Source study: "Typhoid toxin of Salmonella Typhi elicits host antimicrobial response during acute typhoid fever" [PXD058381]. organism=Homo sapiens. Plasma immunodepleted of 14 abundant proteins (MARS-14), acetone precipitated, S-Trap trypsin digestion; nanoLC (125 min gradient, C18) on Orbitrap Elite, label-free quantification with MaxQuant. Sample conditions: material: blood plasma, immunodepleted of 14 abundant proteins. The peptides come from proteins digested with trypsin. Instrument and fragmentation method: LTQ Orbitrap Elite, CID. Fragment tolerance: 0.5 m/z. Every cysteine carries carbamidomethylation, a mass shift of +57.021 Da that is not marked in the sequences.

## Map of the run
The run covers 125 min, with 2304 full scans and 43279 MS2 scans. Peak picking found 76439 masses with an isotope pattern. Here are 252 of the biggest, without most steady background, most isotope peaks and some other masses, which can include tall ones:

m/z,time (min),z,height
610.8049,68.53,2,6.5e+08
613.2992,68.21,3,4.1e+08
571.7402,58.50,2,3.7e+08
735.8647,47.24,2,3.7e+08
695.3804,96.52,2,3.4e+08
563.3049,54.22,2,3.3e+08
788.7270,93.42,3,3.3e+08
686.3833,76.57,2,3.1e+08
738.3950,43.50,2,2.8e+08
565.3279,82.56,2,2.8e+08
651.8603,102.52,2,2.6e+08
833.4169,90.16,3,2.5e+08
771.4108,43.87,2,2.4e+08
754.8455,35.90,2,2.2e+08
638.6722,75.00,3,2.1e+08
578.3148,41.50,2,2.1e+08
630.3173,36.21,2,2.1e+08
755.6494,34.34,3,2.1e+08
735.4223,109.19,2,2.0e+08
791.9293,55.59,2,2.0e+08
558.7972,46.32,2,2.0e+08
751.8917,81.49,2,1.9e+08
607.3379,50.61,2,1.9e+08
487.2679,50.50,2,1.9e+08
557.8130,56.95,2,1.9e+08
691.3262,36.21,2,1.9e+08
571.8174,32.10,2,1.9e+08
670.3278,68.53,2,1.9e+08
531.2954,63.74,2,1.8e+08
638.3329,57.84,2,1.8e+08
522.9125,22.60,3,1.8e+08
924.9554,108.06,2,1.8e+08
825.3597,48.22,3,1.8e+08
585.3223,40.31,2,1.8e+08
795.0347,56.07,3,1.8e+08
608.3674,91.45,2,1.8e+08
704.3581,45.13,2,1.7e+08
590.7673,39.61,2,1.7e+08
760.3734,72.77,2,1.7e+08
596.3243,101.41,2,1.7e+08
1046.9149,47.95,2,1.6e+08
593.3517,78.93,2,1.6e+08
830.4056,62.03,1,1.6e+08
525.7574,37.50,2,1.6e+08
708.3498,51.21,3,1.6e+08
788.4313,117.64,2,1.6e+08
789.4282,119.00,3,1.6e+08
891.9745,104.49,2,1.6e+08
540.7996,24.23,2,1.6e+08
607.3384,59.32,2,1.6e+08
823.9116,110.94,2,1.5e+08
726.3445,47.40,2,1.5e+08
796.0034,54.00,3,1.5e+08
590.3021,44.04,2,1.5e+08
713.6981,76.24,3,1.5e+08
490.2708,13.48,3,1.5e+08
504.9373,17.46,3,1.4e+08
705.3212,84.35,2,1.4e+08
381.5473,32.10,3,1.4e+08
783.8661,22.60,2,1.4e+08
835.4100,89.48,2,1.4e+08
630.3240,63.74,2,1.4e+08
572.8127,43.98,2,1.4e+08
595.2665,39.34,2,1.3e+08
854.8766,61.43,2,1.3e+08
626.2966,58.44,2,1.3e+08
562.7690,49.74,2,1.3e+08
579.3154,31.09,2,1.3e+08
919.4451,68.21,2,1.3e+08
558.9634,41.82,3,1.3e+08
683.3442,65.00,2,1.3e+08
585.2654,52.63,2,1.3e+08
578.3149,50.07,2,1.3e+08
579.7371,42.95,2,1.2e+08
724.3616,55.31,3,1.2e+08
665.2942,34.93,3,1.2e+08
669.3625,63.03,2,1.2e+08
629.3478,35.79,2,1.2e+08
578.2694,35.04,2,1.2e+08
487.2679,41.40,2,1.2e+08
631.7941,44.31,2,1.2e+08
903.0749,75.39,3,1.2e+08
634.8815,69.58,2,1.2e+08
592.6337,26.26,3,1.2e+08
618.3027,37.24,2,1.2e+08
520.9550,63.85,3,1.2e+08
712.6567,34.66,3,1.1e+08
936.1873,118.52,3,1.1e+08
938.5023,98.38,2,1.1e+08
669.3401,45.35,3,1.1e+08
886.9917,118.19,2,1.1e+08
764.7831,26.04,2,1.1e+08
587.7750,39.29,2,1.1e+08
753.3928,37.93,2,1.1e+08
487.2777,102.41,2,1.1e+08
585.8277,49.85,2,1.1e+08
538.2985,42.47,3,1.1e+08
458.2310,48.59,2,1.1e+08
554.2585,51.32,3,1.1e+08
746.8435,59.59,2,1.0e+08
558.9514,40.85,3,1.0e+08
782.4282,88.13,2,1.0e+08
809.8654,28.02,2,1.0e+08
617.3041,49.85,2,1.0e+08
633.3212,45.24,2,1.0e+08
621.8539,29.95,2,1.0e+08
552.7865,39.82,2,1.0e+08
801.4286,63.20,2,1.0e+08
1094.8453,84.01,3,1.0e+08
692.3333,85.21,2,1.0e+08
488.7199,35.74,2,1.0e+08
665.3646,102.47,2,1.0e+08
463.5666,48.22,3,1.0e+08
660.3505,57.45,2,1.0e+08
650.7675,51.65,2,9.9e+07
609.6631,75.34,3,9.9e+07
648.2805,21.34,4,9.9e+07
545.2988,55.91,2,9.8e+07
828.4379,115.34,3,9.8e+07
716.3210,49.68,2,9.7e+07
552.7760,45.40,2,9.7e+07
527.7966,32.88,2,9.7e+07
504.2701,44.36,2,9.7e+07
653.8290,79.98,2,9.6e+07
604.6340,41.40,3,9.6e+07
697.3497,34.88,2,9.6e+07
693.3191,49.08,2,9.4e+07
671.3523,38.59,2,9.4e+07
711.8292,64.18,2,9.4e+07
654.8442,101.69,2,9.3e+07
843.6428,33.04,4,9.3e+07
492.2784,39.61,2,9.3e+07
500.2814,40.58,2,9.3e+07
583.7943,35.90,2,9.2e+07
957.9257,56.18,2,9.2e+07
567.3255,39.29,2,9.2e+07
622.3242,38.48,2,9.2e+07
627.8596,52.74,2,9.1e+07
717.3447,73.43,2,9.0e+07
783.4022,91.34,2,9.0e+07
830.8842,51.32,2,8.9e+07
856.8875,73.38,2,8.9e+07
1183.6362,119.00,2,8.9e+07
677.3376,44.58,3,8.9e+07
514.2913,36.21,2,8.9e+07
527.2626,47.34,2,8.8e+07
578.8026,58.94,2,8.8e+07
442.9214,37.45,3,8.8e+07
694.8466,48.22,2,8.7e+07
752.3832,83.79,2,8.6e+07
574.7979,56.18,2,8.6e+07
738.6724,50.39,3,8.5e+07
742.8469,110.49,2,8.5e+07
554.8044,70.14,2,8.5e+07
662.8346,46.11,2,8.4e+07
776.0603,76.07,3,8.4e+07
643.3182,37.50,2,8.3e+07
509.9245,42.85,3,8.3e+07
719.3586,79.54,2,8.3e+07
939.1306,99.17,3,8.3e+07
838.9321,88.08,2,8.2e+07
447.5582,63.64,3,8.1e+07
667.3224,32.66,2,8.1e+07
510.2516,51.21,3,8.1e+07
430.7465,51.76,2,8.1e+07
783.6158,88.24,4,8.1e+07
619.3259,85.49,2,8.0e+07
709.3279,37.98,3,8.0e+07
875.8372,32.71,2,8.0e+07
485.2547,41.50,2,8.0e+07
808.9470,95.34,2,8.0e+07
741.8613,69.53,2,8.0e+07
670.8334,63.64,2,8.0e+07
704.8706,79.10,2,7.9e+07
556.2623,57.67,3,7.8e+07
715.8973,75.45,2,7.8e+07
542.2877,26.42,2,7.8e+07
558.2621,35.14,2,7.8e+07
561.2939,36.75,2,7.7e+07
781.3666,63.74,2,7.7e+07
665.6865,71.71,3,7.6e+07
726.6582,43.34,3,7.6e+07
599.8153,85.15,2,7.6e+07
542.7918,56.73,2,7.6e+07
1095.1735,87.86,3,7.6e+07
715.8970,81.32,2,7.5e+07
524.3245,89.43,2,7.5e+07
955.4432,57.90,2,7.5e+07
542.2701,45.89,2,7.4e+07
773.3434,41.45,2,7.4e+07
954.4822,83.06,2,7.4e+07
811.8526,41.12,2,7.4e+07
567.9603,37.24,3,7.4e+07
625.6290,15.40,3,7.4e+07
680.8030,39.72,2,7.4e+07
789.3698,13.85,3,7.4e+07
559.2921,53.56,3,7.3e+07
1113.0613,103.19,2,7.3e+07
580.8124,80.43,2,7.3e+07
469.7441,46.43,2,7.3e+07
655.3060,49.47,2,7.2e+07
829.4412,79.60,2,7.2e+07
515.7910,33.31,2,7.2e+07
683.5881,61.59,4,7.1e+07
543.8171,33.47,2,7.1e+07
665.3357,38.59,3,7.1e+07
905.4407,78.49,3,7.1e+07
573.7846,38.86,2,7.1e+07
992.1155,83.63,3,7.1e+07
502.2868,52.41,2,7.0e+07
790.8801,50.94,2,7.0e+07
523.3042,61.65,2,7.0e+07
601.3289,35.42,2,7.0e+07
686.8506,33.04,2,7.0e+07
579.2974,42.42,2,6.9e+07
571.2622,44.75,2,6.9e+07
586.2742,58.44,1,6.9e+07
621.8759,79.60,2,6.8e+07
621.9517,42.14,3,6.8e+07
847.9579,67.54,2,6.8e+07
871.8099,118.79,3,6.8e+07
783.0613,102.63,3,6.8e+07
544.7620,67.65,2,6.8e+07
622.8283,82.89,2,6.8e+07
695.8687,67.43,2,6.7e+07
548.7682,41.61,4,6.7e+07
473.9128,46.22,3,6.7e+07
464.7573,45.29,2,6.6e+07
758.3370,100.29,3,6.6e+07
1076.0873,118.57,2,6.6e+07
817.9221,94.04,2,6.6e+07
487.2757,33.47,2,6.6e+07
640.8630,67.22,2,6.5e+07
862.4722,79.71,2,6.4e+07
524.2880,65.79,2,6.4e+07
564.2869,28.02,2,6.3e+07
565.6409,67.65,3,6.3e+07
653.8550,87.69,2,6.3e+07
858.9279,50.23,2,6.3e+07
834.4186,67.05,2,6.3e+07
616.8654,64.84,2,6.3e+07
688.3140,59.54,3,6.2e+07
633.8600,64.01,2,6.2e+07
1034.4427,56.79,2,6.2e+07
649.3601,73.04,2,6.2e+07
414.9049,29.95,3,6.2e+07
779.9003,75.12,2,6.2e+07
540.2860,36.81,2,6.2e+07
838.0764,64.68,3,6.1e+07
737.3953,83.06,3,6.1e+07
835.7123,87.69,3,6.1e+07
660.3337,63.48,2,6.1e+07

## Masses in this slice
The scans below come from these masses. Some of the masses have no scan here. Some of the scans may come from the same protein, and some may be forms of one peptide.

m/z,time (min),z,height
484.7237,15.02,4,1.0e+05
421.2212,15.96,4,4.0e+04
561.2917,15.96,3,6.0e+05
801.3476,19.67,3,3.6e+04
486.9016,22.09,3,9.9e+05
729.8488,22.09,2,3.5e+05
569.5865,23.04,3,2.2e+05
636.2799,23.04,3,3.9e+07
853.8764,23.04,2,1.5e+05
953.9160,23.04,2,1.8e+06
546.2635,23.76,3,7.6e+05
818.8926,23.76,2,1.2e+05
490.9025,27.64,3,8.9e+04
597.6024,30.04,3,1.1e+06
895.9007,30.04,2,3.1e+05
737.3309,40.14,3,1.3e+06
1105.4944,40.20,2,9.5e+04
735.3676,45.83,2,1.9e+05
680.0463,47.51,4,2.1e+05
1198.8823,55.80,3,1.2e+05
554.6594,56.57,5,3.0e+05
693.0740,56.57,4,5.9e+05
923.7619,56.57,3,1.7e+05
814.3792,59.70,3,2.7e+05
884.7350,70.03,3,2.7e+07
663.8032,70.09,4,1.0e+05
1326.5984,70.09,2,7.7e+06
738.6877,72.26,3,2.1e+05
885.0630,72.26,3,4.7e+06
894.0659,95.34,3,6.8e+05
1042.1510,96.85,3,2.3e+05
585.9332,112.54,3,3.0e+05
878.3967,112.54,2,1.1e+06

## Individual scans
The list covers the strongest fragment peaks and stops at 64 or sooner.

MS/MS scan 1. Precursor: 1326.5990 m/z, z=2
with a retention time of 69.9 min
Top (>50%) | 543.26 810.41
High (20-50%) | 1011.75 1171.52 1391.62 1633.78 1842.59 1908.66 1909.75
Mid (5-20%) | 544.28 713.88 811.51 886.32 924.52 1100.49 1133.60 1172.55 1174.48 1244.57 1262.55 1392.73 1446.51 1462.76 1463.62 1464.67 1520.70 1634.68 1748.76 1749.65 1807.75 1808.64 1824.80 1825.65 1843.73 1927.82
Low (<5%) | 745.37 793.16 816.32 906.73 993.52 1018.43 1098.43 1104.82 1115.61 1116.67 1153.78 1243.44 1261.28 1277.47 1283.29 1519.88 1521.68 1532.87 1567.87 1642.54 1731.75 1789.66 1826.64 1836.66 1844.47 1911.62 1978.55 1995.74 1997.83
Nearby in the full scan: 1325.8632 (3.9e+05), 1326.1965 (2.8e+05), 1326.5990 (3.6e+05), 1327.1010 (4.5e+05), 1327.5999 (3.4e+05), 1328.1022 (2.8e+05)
Ion assignments: {"543.26": "y(5)", "544.28": "y(5) isotope", "810.41": "y(8)", "811.51": "y(8) isotope", "886.32": "b(8)-H2O", "924.52": "y(9)", "993.52": "y(10)-H2O", "1011.75": "y(19) 2+ or y(10)", "1171.52": "y(11)", "1172.55": "y(11) isotope", "1243.44": "b(12)-H2O", "1244.57": "b(12)-NH3", "1391.62": "y(13)", "1392.73": "y(13) isotope", "1462.76": "y(14)", "1633.78": "y(16)", "1634.68": "y(16) isotope", "1731.75": "y(17)-NH3", "1748.76": "y(17)", "1749.65": "y(17) isotope", "1824.80": "b(17)-H2O", "1842.59": "b(17)", "1843.73": "b(17) isotope", "1908.66": "y(18)", "1909.75": "y(18) isotope"}
First choice: WSGQTAICDNGAGYCSNPGIPIGTR - 99%

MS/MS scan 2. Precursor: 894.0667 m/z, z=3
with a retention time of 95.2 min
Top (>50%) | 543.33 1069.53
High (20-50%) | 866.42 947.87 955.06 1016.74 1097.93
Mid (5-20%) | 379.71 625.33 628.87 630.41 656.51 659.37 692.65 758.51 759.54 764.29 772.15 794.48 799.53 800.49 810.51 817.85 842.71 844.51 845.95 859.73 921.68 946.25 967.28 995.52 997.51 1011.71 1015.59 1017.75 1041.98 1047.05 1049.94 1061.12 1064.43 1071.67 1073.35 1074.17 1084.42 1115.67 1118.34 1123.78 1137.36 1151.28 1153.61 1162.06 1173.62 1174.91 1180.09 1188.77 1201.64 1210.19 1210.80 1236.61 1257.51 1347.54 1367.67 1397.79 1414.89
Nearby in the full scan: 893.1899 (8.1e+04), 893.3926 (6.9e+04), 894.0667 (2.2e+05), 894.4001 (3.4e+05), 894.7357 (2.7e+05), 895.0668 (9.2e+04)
Ion assignments: {"543.33": "y(5)", "656.51": "y(6)", "772.15": "b(7)", "810.51": "y(8)", "955.06": "y(18) 2+", "1011.71": "y(19) 2+ or y(10)", "1047.05": "y(20) 2+", "1069.53": "b(20) 2+", "1097.93": "y(21) 2+", "1118.34": "b(21) 2+", "1174.91": "b(22) 2+"}
First choice: [+27.9949]-WSGQTAICDNGAGYCSNPGIPIGTR - 35%

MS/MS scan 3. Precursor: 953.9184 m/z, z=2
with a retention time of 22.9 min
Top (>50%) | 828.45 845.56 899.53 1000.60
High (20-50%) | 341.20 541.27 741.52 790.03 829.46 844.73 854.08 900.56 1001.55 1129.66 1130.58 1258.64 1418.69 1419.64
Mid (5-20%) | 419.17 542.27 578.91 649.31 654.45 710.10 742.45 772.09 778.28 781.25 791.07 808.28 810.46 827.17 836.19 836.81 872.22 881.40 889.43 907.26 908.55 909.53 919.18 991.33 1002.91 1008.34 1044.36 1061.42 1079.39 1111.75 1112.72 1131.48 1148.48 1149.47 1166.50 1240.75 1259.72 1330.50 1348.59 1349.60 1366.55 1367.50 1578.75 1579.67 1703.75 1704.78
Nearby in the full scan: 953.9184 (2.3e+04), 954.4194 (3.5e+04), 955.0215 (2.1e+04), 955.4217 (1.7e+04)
Ion assignments: {"341.20": "y(3)", "541.27": "y(5)", "542.27": "y(5) isotope", "649.31": "b(5)", "654.45": "y(6)", "710.10": "y(13) 2+", "741.52": "y(7)", "742.45": "y(7) isotope", "778.28": "b(6)", "790.03": "y(14) 2+", "810.46": "y(8)-H2O", "828.45": "y(8)", "829.46": "y(8) isotope", "854.08": "y(15) 2+", "889.43": "b(7)-H2O", "899.53": "y(9)", "900.56": "y(9) isotope", "907.26": "b(7)", "991.33": "b(8)-NH3", "1000.60": "y(10)", "1001.55": "y(10) isotope", "1008.34": "b(8)", "1061.42": "b(9)-H2O", "1079.39": "b(9)", "1129.66": "y(11)", "1130.58": "y(11) isotope", "1148.48": "b(10)-H2O", "1166.50": "b(10)", "1240.75": "y(12)-H2O", "1258.64": "y(12)", "1259.72": "y(12) isotope", "1348.59": "b(12)-H2O", "1349.60": "b(12)-H2O isotope", "1366.55": "b(12)", "1367.50": "b(12) isotope", "1418.69": "y(13)", "1419.64": "y(13) isotope", "1578.75": "y(14)", "1579.67": "y(14) isotope", "1703.75": "b(15)", "1704.78": "b(15) isotope"}
First choice: AEQCCEETASSISLHGK - 99%

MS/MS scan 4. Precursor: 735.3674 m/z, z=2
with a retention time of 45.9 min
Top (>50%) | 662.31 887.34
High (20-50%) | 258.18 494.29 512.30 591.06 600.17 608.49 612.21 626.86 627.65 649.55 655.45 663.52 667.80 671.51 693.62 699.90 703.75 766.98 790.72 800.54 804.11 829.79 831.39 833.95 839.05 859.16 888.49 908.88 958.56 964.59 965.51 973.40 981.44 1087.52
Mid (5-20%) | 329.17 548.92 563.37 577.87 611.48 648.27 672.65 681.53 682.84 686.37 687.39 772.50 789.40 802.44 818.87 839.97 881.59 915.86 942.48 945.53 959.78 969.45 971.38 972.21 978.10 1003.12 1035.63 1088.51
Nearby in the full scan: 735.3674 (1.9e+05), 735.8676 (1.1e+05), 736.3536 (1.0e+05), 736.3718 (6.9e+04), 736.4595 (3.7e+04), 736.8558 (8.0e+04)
Ion assignments: {"494.29": "b(4)-H2O", "512.30": "b(4)", "608.49": "y(10) 2+", "662.31": "y(5)", "887.34": "y(7)", "958.56": "y(8)", "1087.52": "y(9)", "1088.51": "y(9) isotope"}
First choice: [+27.9949]-LIQEAPKPECEK - 80%

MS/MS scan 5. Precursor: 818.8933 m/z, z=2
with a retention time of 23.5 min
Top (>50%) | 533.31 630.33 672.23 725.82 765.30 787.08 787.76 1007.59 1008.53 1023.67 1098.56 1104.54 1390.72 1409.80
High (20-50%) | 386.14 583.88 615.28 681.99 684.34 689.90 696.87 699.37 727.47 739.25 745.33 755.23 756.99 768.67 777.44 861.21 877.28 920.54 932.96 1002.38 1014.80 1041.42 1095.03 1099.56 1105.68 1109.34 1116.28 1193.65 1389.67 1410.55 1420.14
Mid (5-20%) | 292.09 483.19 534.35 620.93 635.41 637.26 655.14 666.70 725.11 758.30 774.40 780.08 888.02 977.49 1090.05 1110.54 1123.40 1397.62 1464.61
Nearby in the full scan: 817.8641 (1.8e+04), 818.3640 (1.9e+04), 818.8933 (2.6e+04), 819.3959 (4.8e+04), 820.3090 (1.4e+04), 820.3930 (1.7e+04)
Ion assignments: {"533.31": "y(4)", "534.35": "y(4) isotope", "630.33": "b(6)", "699.37": "b(7)-H2O", "755.23": "y(14) 2+", "920.54": "y(8)", "1007.59": "y(9)", "1008.53": "y(9) isotope", "1104.54": "b(11)", "1105.68": "b(11) isotope", "1193.65": "y(11)", "1389.67": "b(13)", "1409.80": "y(13)"}
First choice: KVSEADSSNADWVTK - 99%

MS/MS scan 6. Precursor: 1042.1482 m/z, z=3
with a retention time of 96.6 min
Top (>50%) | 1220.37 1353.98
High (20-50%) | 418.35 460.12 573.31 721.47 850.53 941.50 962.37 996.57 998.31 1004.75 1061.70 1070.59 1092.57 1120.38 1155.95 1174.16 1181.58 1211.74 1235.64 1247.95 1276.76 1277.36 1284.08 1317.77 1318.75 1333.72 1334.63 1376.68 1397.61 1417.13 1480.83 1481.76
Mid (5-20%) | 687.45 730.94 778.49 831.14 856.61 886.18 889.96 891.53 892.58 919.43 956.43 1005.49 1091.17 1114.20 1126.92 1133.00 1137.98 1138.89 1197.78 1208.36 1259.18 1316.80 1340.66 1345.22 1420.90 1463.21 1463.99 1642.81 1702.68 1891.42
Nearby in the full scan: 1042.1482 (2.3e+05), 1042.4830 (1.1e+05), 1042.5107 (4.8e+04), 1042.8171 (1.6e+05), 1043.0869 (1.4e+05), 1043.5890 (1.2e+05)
Ion assignments: no ion series assigned
First choice: unassigned

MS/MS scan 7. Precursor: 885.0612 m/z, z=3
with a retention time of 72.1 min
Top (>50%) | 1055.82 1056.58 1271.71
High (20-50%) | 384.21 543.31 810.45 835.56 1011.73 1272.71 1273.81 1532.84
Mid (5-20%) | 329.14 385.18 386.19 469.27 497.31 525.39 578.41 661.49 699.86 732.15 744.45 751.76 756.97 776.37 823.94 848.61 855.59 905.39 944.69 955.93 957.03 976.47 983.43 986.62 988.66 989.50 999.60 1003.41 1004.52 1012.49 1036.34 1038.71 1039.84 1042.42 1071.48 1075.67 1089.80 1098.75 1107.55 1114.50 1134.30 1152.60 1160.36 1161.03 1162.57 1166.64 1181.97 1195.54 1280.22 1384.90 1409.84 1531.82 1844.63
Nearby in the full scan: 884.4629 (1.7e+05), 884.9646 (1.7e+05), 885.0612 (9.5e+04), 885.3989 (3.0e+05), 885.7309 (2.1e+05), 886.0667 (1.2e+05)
Ion assignments: {"525.39": "y(5)-H2O", "543.31": "y(5)", "732.15": "y(14) 2+", "744.45": "b(7)", "810.45": "y(8)", "999.60": "b(19) 2+", "1011.73": "y(10) or y(19) 2+", "1055.82": "b(20) 2+", "1134.30": "b(10)", "1161.03": "b(22) 2+"}
First choice: WSGQTAICDN[+0.9840]GAGYCSNPGIPIGTR - 55% or WSGQTAICDNGAGYCSN[+0.9840]PGIPIGTR - 25% or WSGQ[+0.9840]TAICDNGAGYCSNPGIPIGTR - 5%
The peaks do not settle the modification site.

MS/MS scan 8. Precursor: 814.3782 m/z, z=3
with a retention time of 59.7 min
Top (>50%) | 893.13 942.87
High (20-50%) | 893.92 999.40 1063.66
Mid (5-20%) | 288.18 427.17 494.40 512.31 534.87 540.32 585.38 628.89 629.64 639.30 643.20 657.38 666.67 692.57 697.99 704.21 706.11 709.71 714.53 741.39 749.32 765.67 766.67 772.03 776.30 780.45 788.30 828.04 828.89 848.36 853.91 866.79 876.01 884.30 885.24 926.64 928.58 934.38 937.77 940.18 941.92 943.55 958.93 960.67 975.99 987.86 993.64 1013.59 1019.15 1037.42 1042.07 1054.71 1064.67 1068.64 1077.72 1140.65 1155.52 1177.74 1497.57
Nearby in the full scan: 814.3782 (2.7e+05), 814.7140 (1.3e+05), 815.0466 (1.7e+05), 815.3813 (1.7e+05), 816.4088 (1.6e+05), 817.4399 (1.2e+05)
Ion assignments: {"427.17": "b(3)-H2O", "540.32": "b(4)-H2O", "628.89": "y(15) 3+", "639.30": "b(5)-H2O", "666.67": "y(16) 3+", "692.57": "y(5)", "714.53": "y(11) 2+", "749.32": "b(12)-H2O 2+", "772.03": "y(12) 2+", "893.13": "y(14) 2+", "926.64": "y(7)", "942.87": "y(15) 2+", "999.40": "y(16) 2+", "1013.59": "y(8)", "1054.71": "y(17)-H2O 2+", "1063.66": "y(17) 2+", "1068.64": "b(17)-H2O 2+", "1077.72": "b(17) 2+", "1497.57": "b(12)-H2O"}
First choice: EWEIVNQDNHYSPHFQEIR - 99%

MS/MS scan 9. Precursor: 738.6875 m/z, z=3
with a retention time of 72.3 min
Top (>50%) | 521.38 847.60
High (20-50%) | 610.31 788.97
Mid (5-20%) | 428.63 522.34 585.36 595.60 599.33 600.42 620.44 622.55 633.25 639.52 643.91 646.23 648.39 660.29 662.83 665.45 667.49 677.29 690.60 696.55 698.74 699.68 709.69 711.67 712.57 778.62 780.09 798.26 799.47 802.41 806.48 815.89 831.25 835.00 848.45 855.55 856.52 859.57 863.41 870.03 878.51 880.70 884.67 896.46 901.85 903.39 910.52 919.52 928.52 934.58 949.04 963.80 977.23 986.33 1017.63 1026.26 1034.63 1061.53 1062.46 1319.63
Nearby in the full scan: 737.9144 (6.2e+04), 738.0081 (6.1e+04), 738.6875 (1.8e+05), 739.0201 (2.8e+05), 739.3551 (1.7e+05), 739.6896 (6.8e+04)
Ion assignments: {"521.38": "y(4)", "522.34": "y(4) isotope", "595.60": "y(15) 3+ or b(11) 2+", "620.44": "y(5)", "648.39": "b(6)-NH3", "660.29": "b(12) 2+", "665.45": "b(6)", "788.97": "b(14)-H2O 2+", "798.26": "b(14) 2+", "835.00": "y(14)-H2O 2+", "847.60": "b(15) 2+", "878.51": "y(7)-NH3", "1034.63": "b(18) 2+", "1061.53": "b(10)", "1319.63": "b(12)"}
First choice: [+27.9949]-SSNNPHSPIVEEFQVPYNK - 75%

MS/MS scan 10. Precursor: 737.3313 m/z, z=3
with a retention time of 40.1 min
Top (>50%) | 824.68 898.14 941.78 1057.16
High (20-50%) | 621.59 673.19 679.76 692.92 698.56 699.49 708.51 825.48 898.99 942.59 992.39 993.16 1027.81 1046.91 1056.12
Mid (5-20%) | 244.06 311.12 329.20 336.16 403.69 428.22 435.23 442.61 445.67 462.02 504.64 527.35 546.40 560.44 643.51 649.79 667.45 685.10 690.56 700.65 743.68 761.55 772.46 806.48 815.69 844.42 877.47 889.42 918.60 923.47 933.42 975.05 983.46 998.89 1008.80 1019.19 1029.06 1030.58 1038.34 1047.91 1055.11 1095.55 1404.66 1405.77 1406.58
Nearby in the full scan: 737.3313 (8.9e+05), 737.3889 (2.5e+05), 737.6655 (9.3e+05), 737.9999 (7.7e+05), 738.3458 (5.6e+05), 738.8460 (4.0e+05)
Ion assignments: {"329.20": "b(4)", "403.69": "y(7) 2+", "435.23": "y(4)", "504.64": "y(9) 2+", "699.49": "y(12) 2+", "806.48": "y(7)", "824.68": "y(14) 2+", "898.14": "y(15) 2+", "941.78": "y(16) 2+", "992.39": "y(17) 2+", "1027.81": "y(18) 2+", "1056.12": "y(19) 2+", "1404.66": "b(13)"}
First choice: VGATSFYSTCQSN[+0.9840]GKWSNSK - 98%

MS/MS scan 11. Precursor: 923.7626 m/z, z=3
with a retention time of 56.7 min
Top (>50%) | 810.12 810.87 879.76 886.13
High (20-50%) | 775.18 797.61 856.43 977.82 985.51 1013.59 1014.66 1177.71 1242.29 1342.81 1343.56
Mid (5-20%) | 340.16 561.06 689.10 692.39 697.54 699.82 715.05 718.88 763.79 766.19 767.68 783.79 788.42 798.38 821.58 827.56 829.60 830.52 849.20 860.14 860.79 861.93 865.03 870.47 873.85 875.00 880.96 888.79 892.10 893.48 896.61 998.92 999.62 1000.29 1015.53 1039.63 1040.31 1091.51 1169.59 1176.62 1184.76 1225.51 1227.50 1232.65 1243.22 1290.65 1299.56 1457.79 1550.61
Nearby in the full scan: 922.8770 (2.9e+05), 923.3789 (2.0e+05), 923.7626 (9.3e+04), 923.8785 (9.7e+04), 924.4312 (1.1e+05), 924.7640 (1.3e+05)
Against scan 8, the neutral mass is about 328.15 Da heavier. The peaks in common include that scan's y(5), y(8) and y(16) 2+.
Ion assignments: {"692.39": "y(5)", "788.42": "b(13)-H2O 2+", "797.61": "b(13) 2+", "829.60": "y(6)", "985.51": "b(8)", "998.92": "y(16) 2+", "1013.59": "y(8)", "1039.63": "b(17) 2+", "1176.62": "y(9)", "1227.50": "b(10)", "1232.65": "b(20)-H2O 2+", "1299.56": "y(20) 2+", "1342.81": "b(11)"}
First choice: DGREWEIVNQDNHYSPHFQEIR - 90%

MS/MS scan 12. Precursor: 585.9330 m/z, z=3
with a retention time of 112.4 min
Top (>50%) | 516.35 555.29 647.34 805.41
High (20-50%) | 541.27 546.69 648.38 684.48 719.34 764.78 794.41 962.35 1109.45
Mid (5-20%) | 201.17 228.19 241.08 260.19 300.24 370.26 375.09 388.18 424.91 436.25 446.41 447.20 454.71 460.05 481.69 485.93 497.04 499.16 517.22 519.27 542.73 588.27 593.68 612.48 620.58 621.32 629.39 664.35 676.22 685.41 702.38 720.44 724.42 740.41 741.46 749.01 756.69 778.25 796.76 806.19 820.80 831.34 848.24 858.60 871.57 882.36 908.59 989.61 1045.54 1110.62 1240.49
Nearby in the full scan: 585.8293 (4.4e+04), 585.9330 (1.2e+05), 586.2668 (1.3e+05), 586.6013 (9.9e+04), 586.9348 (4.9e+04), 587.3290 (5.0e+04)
Ion assignments: {"228.19": "b(2)", "260.19": "y(2)", "388.18": "b(3) or y(3)", "424.91": "b(7) 2+", "454.71": "y(7) 2+", "481.69": "b(8) 2+", "499.16": "b(4)-H2O", "516.35": "y(4)", "519.27": "y(8) 2+", "555.29": "b(9) 2+", "588.27": "b(5)", "620.58": "y(10) 2+ or b(10) 2+", "629.39": "y(5)-H2O", "647.34": "y(5)", "648.38": "y(5) isotope", "719.34": "b(6)", "720.44": "b(6) isotope", "749.01": "b(12) 2+", "764.78": "y(12) 2+", "794.41": "y(6)", "805.41": "b(13) 2+", "831.34": "b(7)-NH3", "848.24": "b(7)", "908.59": "y(7)", "962.35": "b(8)", "1109.45": "b(9)", "1110.62": "b(9) isotope", "1240.49": "b(10)"}
First choice: NLCEAMENFMQQLK - 99%

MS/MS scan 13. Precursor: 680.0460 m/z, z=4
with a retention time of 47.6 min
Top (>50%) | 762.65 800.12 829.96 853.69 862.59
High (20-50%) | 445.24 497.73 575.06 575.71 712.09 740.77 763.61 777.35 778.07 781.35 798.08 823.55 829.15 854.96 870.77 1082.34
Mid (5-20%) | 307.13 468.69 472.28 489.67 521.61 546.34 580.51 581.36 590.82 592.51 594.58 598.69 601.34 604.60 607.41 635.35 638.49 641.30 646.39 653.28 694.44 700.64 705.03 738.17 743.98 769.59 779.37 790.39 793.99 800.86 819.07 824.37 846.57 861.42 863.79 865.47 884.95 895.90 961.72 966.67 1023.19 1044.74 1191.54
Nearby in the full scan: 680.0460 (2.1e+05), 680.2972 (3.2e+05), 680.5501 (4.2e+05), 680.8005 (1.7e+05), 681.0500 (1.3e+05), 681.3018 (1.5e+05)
Ion assignments: no ion series assigned
First choice: not identified

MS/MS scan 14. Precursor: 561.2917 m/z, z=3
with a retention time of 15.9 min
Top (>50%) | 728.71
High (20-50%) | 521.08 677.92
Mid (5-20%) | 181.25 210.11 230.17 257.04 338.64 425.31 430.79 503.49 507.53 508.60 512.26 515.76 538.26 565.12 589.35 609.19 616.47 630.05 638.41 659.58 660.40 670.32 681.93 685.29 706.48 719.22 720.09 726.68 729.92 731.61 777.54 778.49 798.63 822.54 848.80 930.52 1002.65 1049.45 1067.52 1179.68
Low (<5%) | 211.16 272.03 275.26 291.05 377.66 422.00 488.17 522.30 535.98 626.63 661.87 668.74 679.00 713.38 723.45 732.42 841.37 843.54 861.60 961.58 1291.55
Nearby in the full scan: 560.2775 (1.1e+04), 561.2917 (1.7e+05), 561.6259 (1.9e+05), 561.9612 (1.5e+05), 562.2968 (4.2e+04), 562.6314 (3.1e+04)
Ion assignments: {"503.49": "b(12) 3+ or y(12)-H2O 3+", "616.47": "y(4)", "681.93": "y(11) 2+", "713.38": "y(5)", "728.71": "b(6)", "1067.52": "y(8)"}
First choice: RYGHTLIQPFM[+15.9949]FR - 95%

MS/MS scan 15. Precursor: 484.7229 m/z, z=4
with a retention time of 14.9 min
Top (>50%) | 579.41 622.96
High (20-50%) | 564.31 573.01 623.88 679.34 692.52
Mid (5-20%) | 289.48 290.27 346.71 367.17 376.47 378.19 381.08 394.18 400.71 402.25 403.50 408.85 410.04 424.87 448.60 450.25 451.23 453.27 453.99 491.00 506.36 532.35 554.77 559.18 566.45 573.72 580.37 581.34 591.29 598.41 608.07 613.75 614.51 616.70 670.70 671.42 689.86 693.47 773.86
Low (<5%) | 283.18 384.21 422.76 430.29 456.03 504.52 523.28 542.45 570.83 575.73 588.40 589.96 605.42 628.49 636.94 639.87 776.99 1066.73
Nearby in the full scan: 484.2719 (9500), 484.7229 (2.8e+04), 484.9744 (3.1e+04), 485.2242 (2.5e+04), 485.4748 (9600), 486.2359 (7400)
Ion assignments: {"290.27": "y(5) 2+", "346.71": "y(6) 2+", "453.27": "b(12) 3+", "491.00": "b(13) 3+", "564.31": "b(10)-H2O 2+", "573.01": "b(10) 2+", "579.41": "y(5)", "580.37": "y(5) isotope", "613.75": "b(11)-H2O 2+", "622.96": "b(11) 2+", "679.34": "b(12) 2+", "692.52": "y(6)", "693.47": "y(6) isotope"}
First choice: KCHTCQN[+0.9840]GGTVILM[+15.9949]DGK - 55% or KCHTCQ[+0.9840]NGGTVILM[+15.9949]DGK - 10%
The peaks do not settle the modification site.

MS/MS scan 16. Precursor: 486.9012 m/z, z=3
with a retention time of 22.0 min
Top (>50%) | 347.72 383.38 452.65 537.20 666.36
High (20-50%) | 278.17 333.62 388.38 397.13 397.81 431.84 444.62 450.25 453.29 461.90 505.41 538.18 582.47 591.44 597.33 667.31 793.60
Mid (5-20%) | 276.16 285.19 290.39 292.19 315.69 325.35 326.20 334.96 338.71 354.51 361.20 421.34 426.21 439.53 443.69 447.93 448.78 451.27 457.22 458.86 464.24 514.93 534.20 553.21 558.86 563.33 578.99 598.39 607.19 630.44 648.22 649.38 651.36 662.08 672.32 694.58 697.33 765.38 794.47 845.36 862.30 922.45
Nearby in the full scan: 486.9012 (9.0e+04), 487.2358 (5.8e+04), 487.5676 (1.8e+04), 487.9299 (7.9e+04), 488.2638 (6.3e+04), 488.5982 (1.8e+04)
Ion assignments: {"278.17": "y(2)", "338.71": "b(7)-H2O 2+", "347.72": "b(7) 2+", "383.38": "y(7) 2+", "388.38": "b(8)-H2O 2+", "397.13": "b(8) 2+", "431.84": "y(8) 2+", "450.25": "y(4)", "451.27": "y(4) isotope", "461.90": "b(9) 2+", "505.41": "b(10) 2+", "537.20": "y(5)", "538.18": "y(5) isotope", "582.47": "b(12)-H2O 2+", "591.44": "b(12) 2+", "597.33": "b(6)", "598.39": "b(6) isotope", "666.36": "y(6)", "667.31": "y(6) isotope", "765.38": "y(7)", "793.60": "b(8)", "794.47": "b(8) isotope", "845.36": "y(8)-NH3", "922.45": "b(9)"}
First choice: SGTHTLPVESGDMK - 99%

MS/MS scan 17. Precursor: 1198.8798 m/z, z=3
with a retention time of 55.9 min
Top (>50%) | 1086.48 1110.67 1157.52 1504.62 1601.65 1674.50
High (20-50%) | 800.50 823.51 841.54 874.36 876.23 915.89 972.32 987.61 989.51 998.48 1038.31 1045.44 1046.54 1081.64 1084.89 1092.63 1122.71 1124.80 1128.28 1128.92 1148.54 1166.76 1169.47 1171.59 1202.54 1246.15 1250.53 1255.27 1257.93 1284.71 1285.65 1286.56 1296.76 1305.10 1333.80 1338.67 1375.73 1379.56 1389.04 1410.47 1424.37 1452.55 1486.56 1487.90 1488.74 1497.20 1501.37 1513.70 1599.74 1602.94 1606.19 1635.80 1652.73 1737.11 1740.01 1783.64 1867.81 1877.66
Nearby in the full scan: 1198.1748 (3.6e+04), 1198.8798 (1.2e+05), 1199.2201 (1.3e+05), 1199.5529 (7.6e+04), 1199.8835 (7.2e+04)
Ion assignments: {"800.50": "y(14) 2+", "841.54": "y(7)", "972.32": "y(17) 2+", "987.61": "b(8)", "989.51": "b(16)-H2O 2+", "998.48": "b(16) 2+", "1086.48": "b(9)", "1110.67": "y(19) 2+", "1128.28": "y(28) 3+", "1171.59": "y(10)", "1246.15": "y(21)-H2O 2+", "1255.27": "y(21) 2+", "1375.73": "b(11)", "1486.56": "y(13)", "1497.20": "y(25) 2+", "1504.62": "b(12)", "1599.74": "y(14)", "1606.19": "b(27) 2+", "1674.50": "b(28) 2+", "1867.81": "b(15)"}
First choice: VLNCDKQEVCEEFSQ[+0.9840]QLNSNGCITQQVHTK - 40% or VLNCDKQEVCEEFSQQ[+0.9840]LNSNGCITQQVHTK - 30% or VLNCDKQEVCEEFSQQLNSN[+0.9840]GCITQQVHTK - 15%
The peaks do not settle the modification site.

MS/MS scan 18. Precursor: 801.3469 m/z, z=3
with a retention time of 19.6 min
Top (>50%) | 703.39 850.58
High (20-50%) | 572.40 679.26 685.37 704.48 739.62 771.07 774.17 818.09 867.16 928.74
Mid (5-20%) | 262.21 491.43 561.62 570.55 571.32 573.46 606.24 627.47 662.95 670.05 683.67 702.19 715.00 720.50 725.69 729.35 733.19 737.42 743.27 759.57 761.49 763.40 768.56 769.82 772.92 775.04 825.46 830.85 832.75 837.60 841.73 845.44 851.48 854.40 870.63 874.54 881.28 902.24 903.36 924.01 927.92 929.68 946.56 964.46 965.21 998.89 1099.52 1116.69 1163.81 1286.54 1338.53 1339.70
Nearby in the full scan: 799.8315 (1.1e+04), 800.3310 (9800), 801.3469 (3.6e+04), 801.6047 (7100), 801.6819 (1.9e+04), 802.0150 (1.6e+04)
Ion assignments: {"491.43": "y(4)", "606.24": "y(5)", "679.26": "b(14) 2+", "685.37": "y(6)-H2O", "703.39": "y(6)", "704.48": "y(6) isotope", "768.56": "y(15) 2+", "850.58": "b(17) 2+", "854.40": "y(17) 2+", "867.16": "b(8)", "946.56": "y(8)", "998.89": "y(19) 2+", "1099.52": "y(21) 2+ or y(10)-NH3", "1116.69": "y(10)", "1286.54": "b(13)"}
First choice: GM[+15.9949]DSCKGDSGGAFAVQDPN[+0.9840]DKTK - 95%

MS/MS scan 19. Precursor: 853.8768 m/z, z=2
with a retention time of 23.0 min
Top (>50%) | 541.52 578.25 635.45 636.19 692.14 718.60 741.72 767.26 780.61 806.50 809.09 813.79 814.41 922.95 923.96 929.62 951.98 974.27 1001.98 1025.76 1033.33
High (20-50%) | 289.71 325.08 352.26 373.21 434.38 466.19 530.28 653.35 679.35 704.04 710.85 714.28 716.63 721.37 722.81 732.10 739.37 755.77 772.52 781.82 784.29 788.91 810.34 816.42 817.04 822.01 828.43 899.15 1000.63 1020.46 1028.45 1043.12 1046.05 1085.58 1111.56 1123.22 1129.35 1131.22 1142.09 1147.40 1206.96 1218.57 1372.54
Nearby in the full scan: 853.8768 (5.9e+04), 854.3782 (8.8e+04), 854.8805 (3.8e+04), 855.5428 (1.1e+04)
Relative to scan 3, the neutral mass is about 200.08 Da lighter. The two peak together, so the shorter may have broken off the longer in the ion source. Recurring here: that scan's y(5), y(7), y(8), y(10) and y(11). Shifted by that mass: that scan's b(6) to 578.25 (b(4) here).
Ion assignments: {"541.52": "y(5)", "578.25": "b(4)", "741.72": "y(7)", "828.43": "y(8)", "1000.63": "y(10)", "1129.35": "y(11)"}
First choice: QCCEETASSISLHGK - 99%

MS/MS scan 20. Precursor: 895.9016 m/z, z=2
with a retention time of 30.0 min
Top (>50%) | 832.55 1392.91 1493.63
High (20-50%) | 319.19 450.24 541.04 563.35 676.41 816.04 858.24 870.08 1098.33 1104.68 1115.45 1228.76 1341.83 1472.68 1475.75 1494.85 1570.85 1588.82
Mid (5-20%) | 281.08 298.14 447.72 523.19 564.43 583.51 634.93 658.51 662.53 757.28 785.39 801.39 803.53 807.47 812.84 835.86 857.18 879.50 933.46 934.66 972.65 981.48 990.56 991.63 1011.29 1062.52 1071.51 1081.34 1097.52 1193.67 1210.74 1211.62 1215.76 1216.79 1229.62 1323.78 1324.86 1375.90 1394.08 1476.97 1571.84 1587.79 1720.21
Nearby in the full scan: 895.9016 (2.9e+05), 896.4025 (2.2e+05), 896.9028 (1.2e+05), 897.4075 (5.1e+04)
Ion assignments: {"298.14": "b(2)", "319.19": "y(3)", "450.24": "y(4)", "563.35": "y(5)", "564.43": "y(5) isotope", "676.41": "y(6)", "801.39": "b(6)", "816.04": "y(15) 2+", "858.24": "b(7)", "933.46": "y(9)", "934.66": "y(9) isotope", "990.56": "y(10)", "1097.52": "b(10)-H2O", "1104.68": "y(11)", "1115.45": "b(10)", "1341.83": "b(12)", "1392.91": "y(13)", "1394.08": "y(13) isotope", "1472.68": "b(13)", "1493.63": "y(14)", "1587.79": "b(14)"}
First choice: CHTCQNGGTVILMDGK - 99%

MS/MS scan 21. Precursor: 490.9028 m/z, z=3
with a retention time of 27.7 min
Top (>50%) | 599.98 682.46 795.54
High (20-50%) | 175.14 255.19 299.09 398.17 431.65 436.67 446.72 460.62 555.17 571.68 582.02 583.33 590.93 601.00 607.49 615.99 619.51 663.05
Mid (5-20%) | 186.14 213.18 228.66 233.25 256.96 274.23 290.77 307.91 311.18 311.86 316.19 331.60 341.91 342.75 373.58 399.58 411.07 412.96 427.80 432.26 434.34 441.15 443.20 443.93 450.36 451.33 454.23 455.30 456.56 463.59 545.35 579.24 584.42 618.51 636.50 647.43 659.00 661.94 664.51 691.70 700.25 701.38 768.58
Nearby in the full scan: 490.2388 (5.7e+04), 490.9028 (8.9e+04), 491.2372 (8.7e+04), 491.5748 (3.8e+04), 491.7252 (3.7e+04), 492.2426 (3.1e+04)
Ion assignments: {"175.14": "y(1)", "274.23": "y(2)", "341.91": "b(7) 2+", "398.17": "b(8) 2+", "545.35": "b(6)", "636.50": "y(12) 2+", "682.46": "b(7)", "795.54": "b(8)"}
First choice: AQGNSSHLDADTVR - 95%

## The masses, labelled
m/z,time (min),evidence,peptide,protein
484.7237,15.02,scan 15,KCHTCQN[+0.9840]GGTVILM[+15.9949]DGK (uncertain),"C9, if the peptide is right"
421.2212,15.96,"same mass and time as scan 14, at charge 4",RYGHTLIQPFM[+15.9949]FR,MPO
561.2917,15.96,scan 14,RYGHTLIQPFM[+15.9949]FR,MPO
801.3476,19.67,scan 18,GM[+15.9949]DSCKGDSGGAFAVQDPN[+0.9840]DKTK,C1S
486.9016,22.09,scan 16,SGTHTLPVESGDMK,PZP
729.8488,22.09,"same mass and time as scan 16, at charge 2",SGTHTLPVESGDMK,PZP
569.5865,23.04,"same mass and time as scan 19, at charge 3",QCCEETASSISLHGK,C9
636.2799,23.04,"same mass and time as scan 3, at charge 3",AEQCCEETASSISLHGK,C9
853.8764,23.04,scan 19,QCCEETASSISLHGK,C9
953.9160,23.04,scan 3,AEQCCEETASSISLHGK,C9
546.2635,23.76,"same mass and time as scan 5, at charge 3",KVSEADSSNADWVTK,CFB
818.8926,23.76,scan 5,KVSEADSSNADWVTK,CFB
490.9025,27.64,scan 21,AQGNSSHLDADTVR,STAB1
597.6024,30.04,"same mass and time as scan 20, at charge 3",CHTCQNGGTVILMDGK,C9
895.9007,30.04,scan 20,CHTCQNGGTVILMDGK,C9
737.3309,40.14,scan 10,VGATSFYSTCQSN[+0.9840]GKWSNSK,C1S
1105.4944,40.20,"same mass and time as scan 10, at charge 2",VGATSFYSTCQSN[+0.9840]GKWSNSK,C1S
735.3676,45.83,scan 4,[+27.9949]-LIQEAPKPECEK (uncertain),"C4BPB, if the peptide is right"
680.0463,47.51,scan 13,unknown,-
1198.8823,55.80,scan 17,VLNCDKQEVCEEFSQ[+0.9840]QLNSNGCITQQVHTK (site uncertain),PZP
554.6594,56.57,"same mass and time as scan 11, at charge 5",DGREWEIVNQDNHYSPHFQEIR,DBH
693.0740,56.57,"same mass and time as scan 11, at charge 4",DGREWEIVNQDNHYSPHFQEIR,DBH
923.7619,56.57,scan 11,DGREWEIVNQDNHYSPHFQEIR,DBH
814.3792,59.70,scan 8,EWEIVNQDNHYSPHFQEIR,DBH
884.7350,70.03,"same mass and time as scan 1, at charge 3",WSGQTAICDNGAGYCSNPGIPIGTR,CFB
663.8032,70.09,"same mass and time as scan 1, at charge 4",WSGQTAICDNGAGYCSNPGIPIGTR,CFB
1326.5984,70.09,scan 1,WSGQTAICDNGAGYCSNPGIPIGTR,CFB
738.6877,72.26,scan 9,[+27.9949]-SSNNPHSPIVEEFQVPYNK (uncertain),"C1S, if the peptide is right"
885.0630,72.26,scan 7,WSGQTAICDN[+0.9840]GAGYCSNPGIPIGTR (site uncertain),CFB
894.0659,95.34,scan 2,[+27.9949]-WSGQTAICDNGAGYCSNPGIPIGTR (only a guess),"CFB, if the peptide is right"
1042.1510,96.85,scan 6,unknown,-
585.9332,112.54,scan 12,NLCEAMENFMQQLK,C4BPB
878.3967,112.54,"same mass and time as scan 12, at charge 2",NLCEAMENFMQQLK,C4BPB

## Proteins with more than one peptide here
- Scans 1, 5 and 7: 2 peptides of Complement factor B (CFB, P00751). These scans cover residues 151-175 and 323-337 of its 764 residues. Scan 2 may belong here too.
- Scans 3, 19 and 20: 3 peptides of Complement component C9 (C9, P02748). These scans cover residues 251-267 and 510-525 of its 559 residues. Scan 15 may belong here too.
- Scans 8 and 11: 2 peptides of Dopamine beta-hydroxylase (DBH, P09172). These scans cover residues 427-448 of its 617 residues.
- Scans 10 and 18: 2 peptides of Complement C1s subcomponent (C1S, P09871). These scans cover residues 332-351 and 624-646 of its 688 residues. Scan 9 may belong here too.
- Scans 16 and 17: 2 peptides of Pregnancy zone protein (PZP, P20742). These scans cover residues 274-303 and 504-517 of its 1482 residues.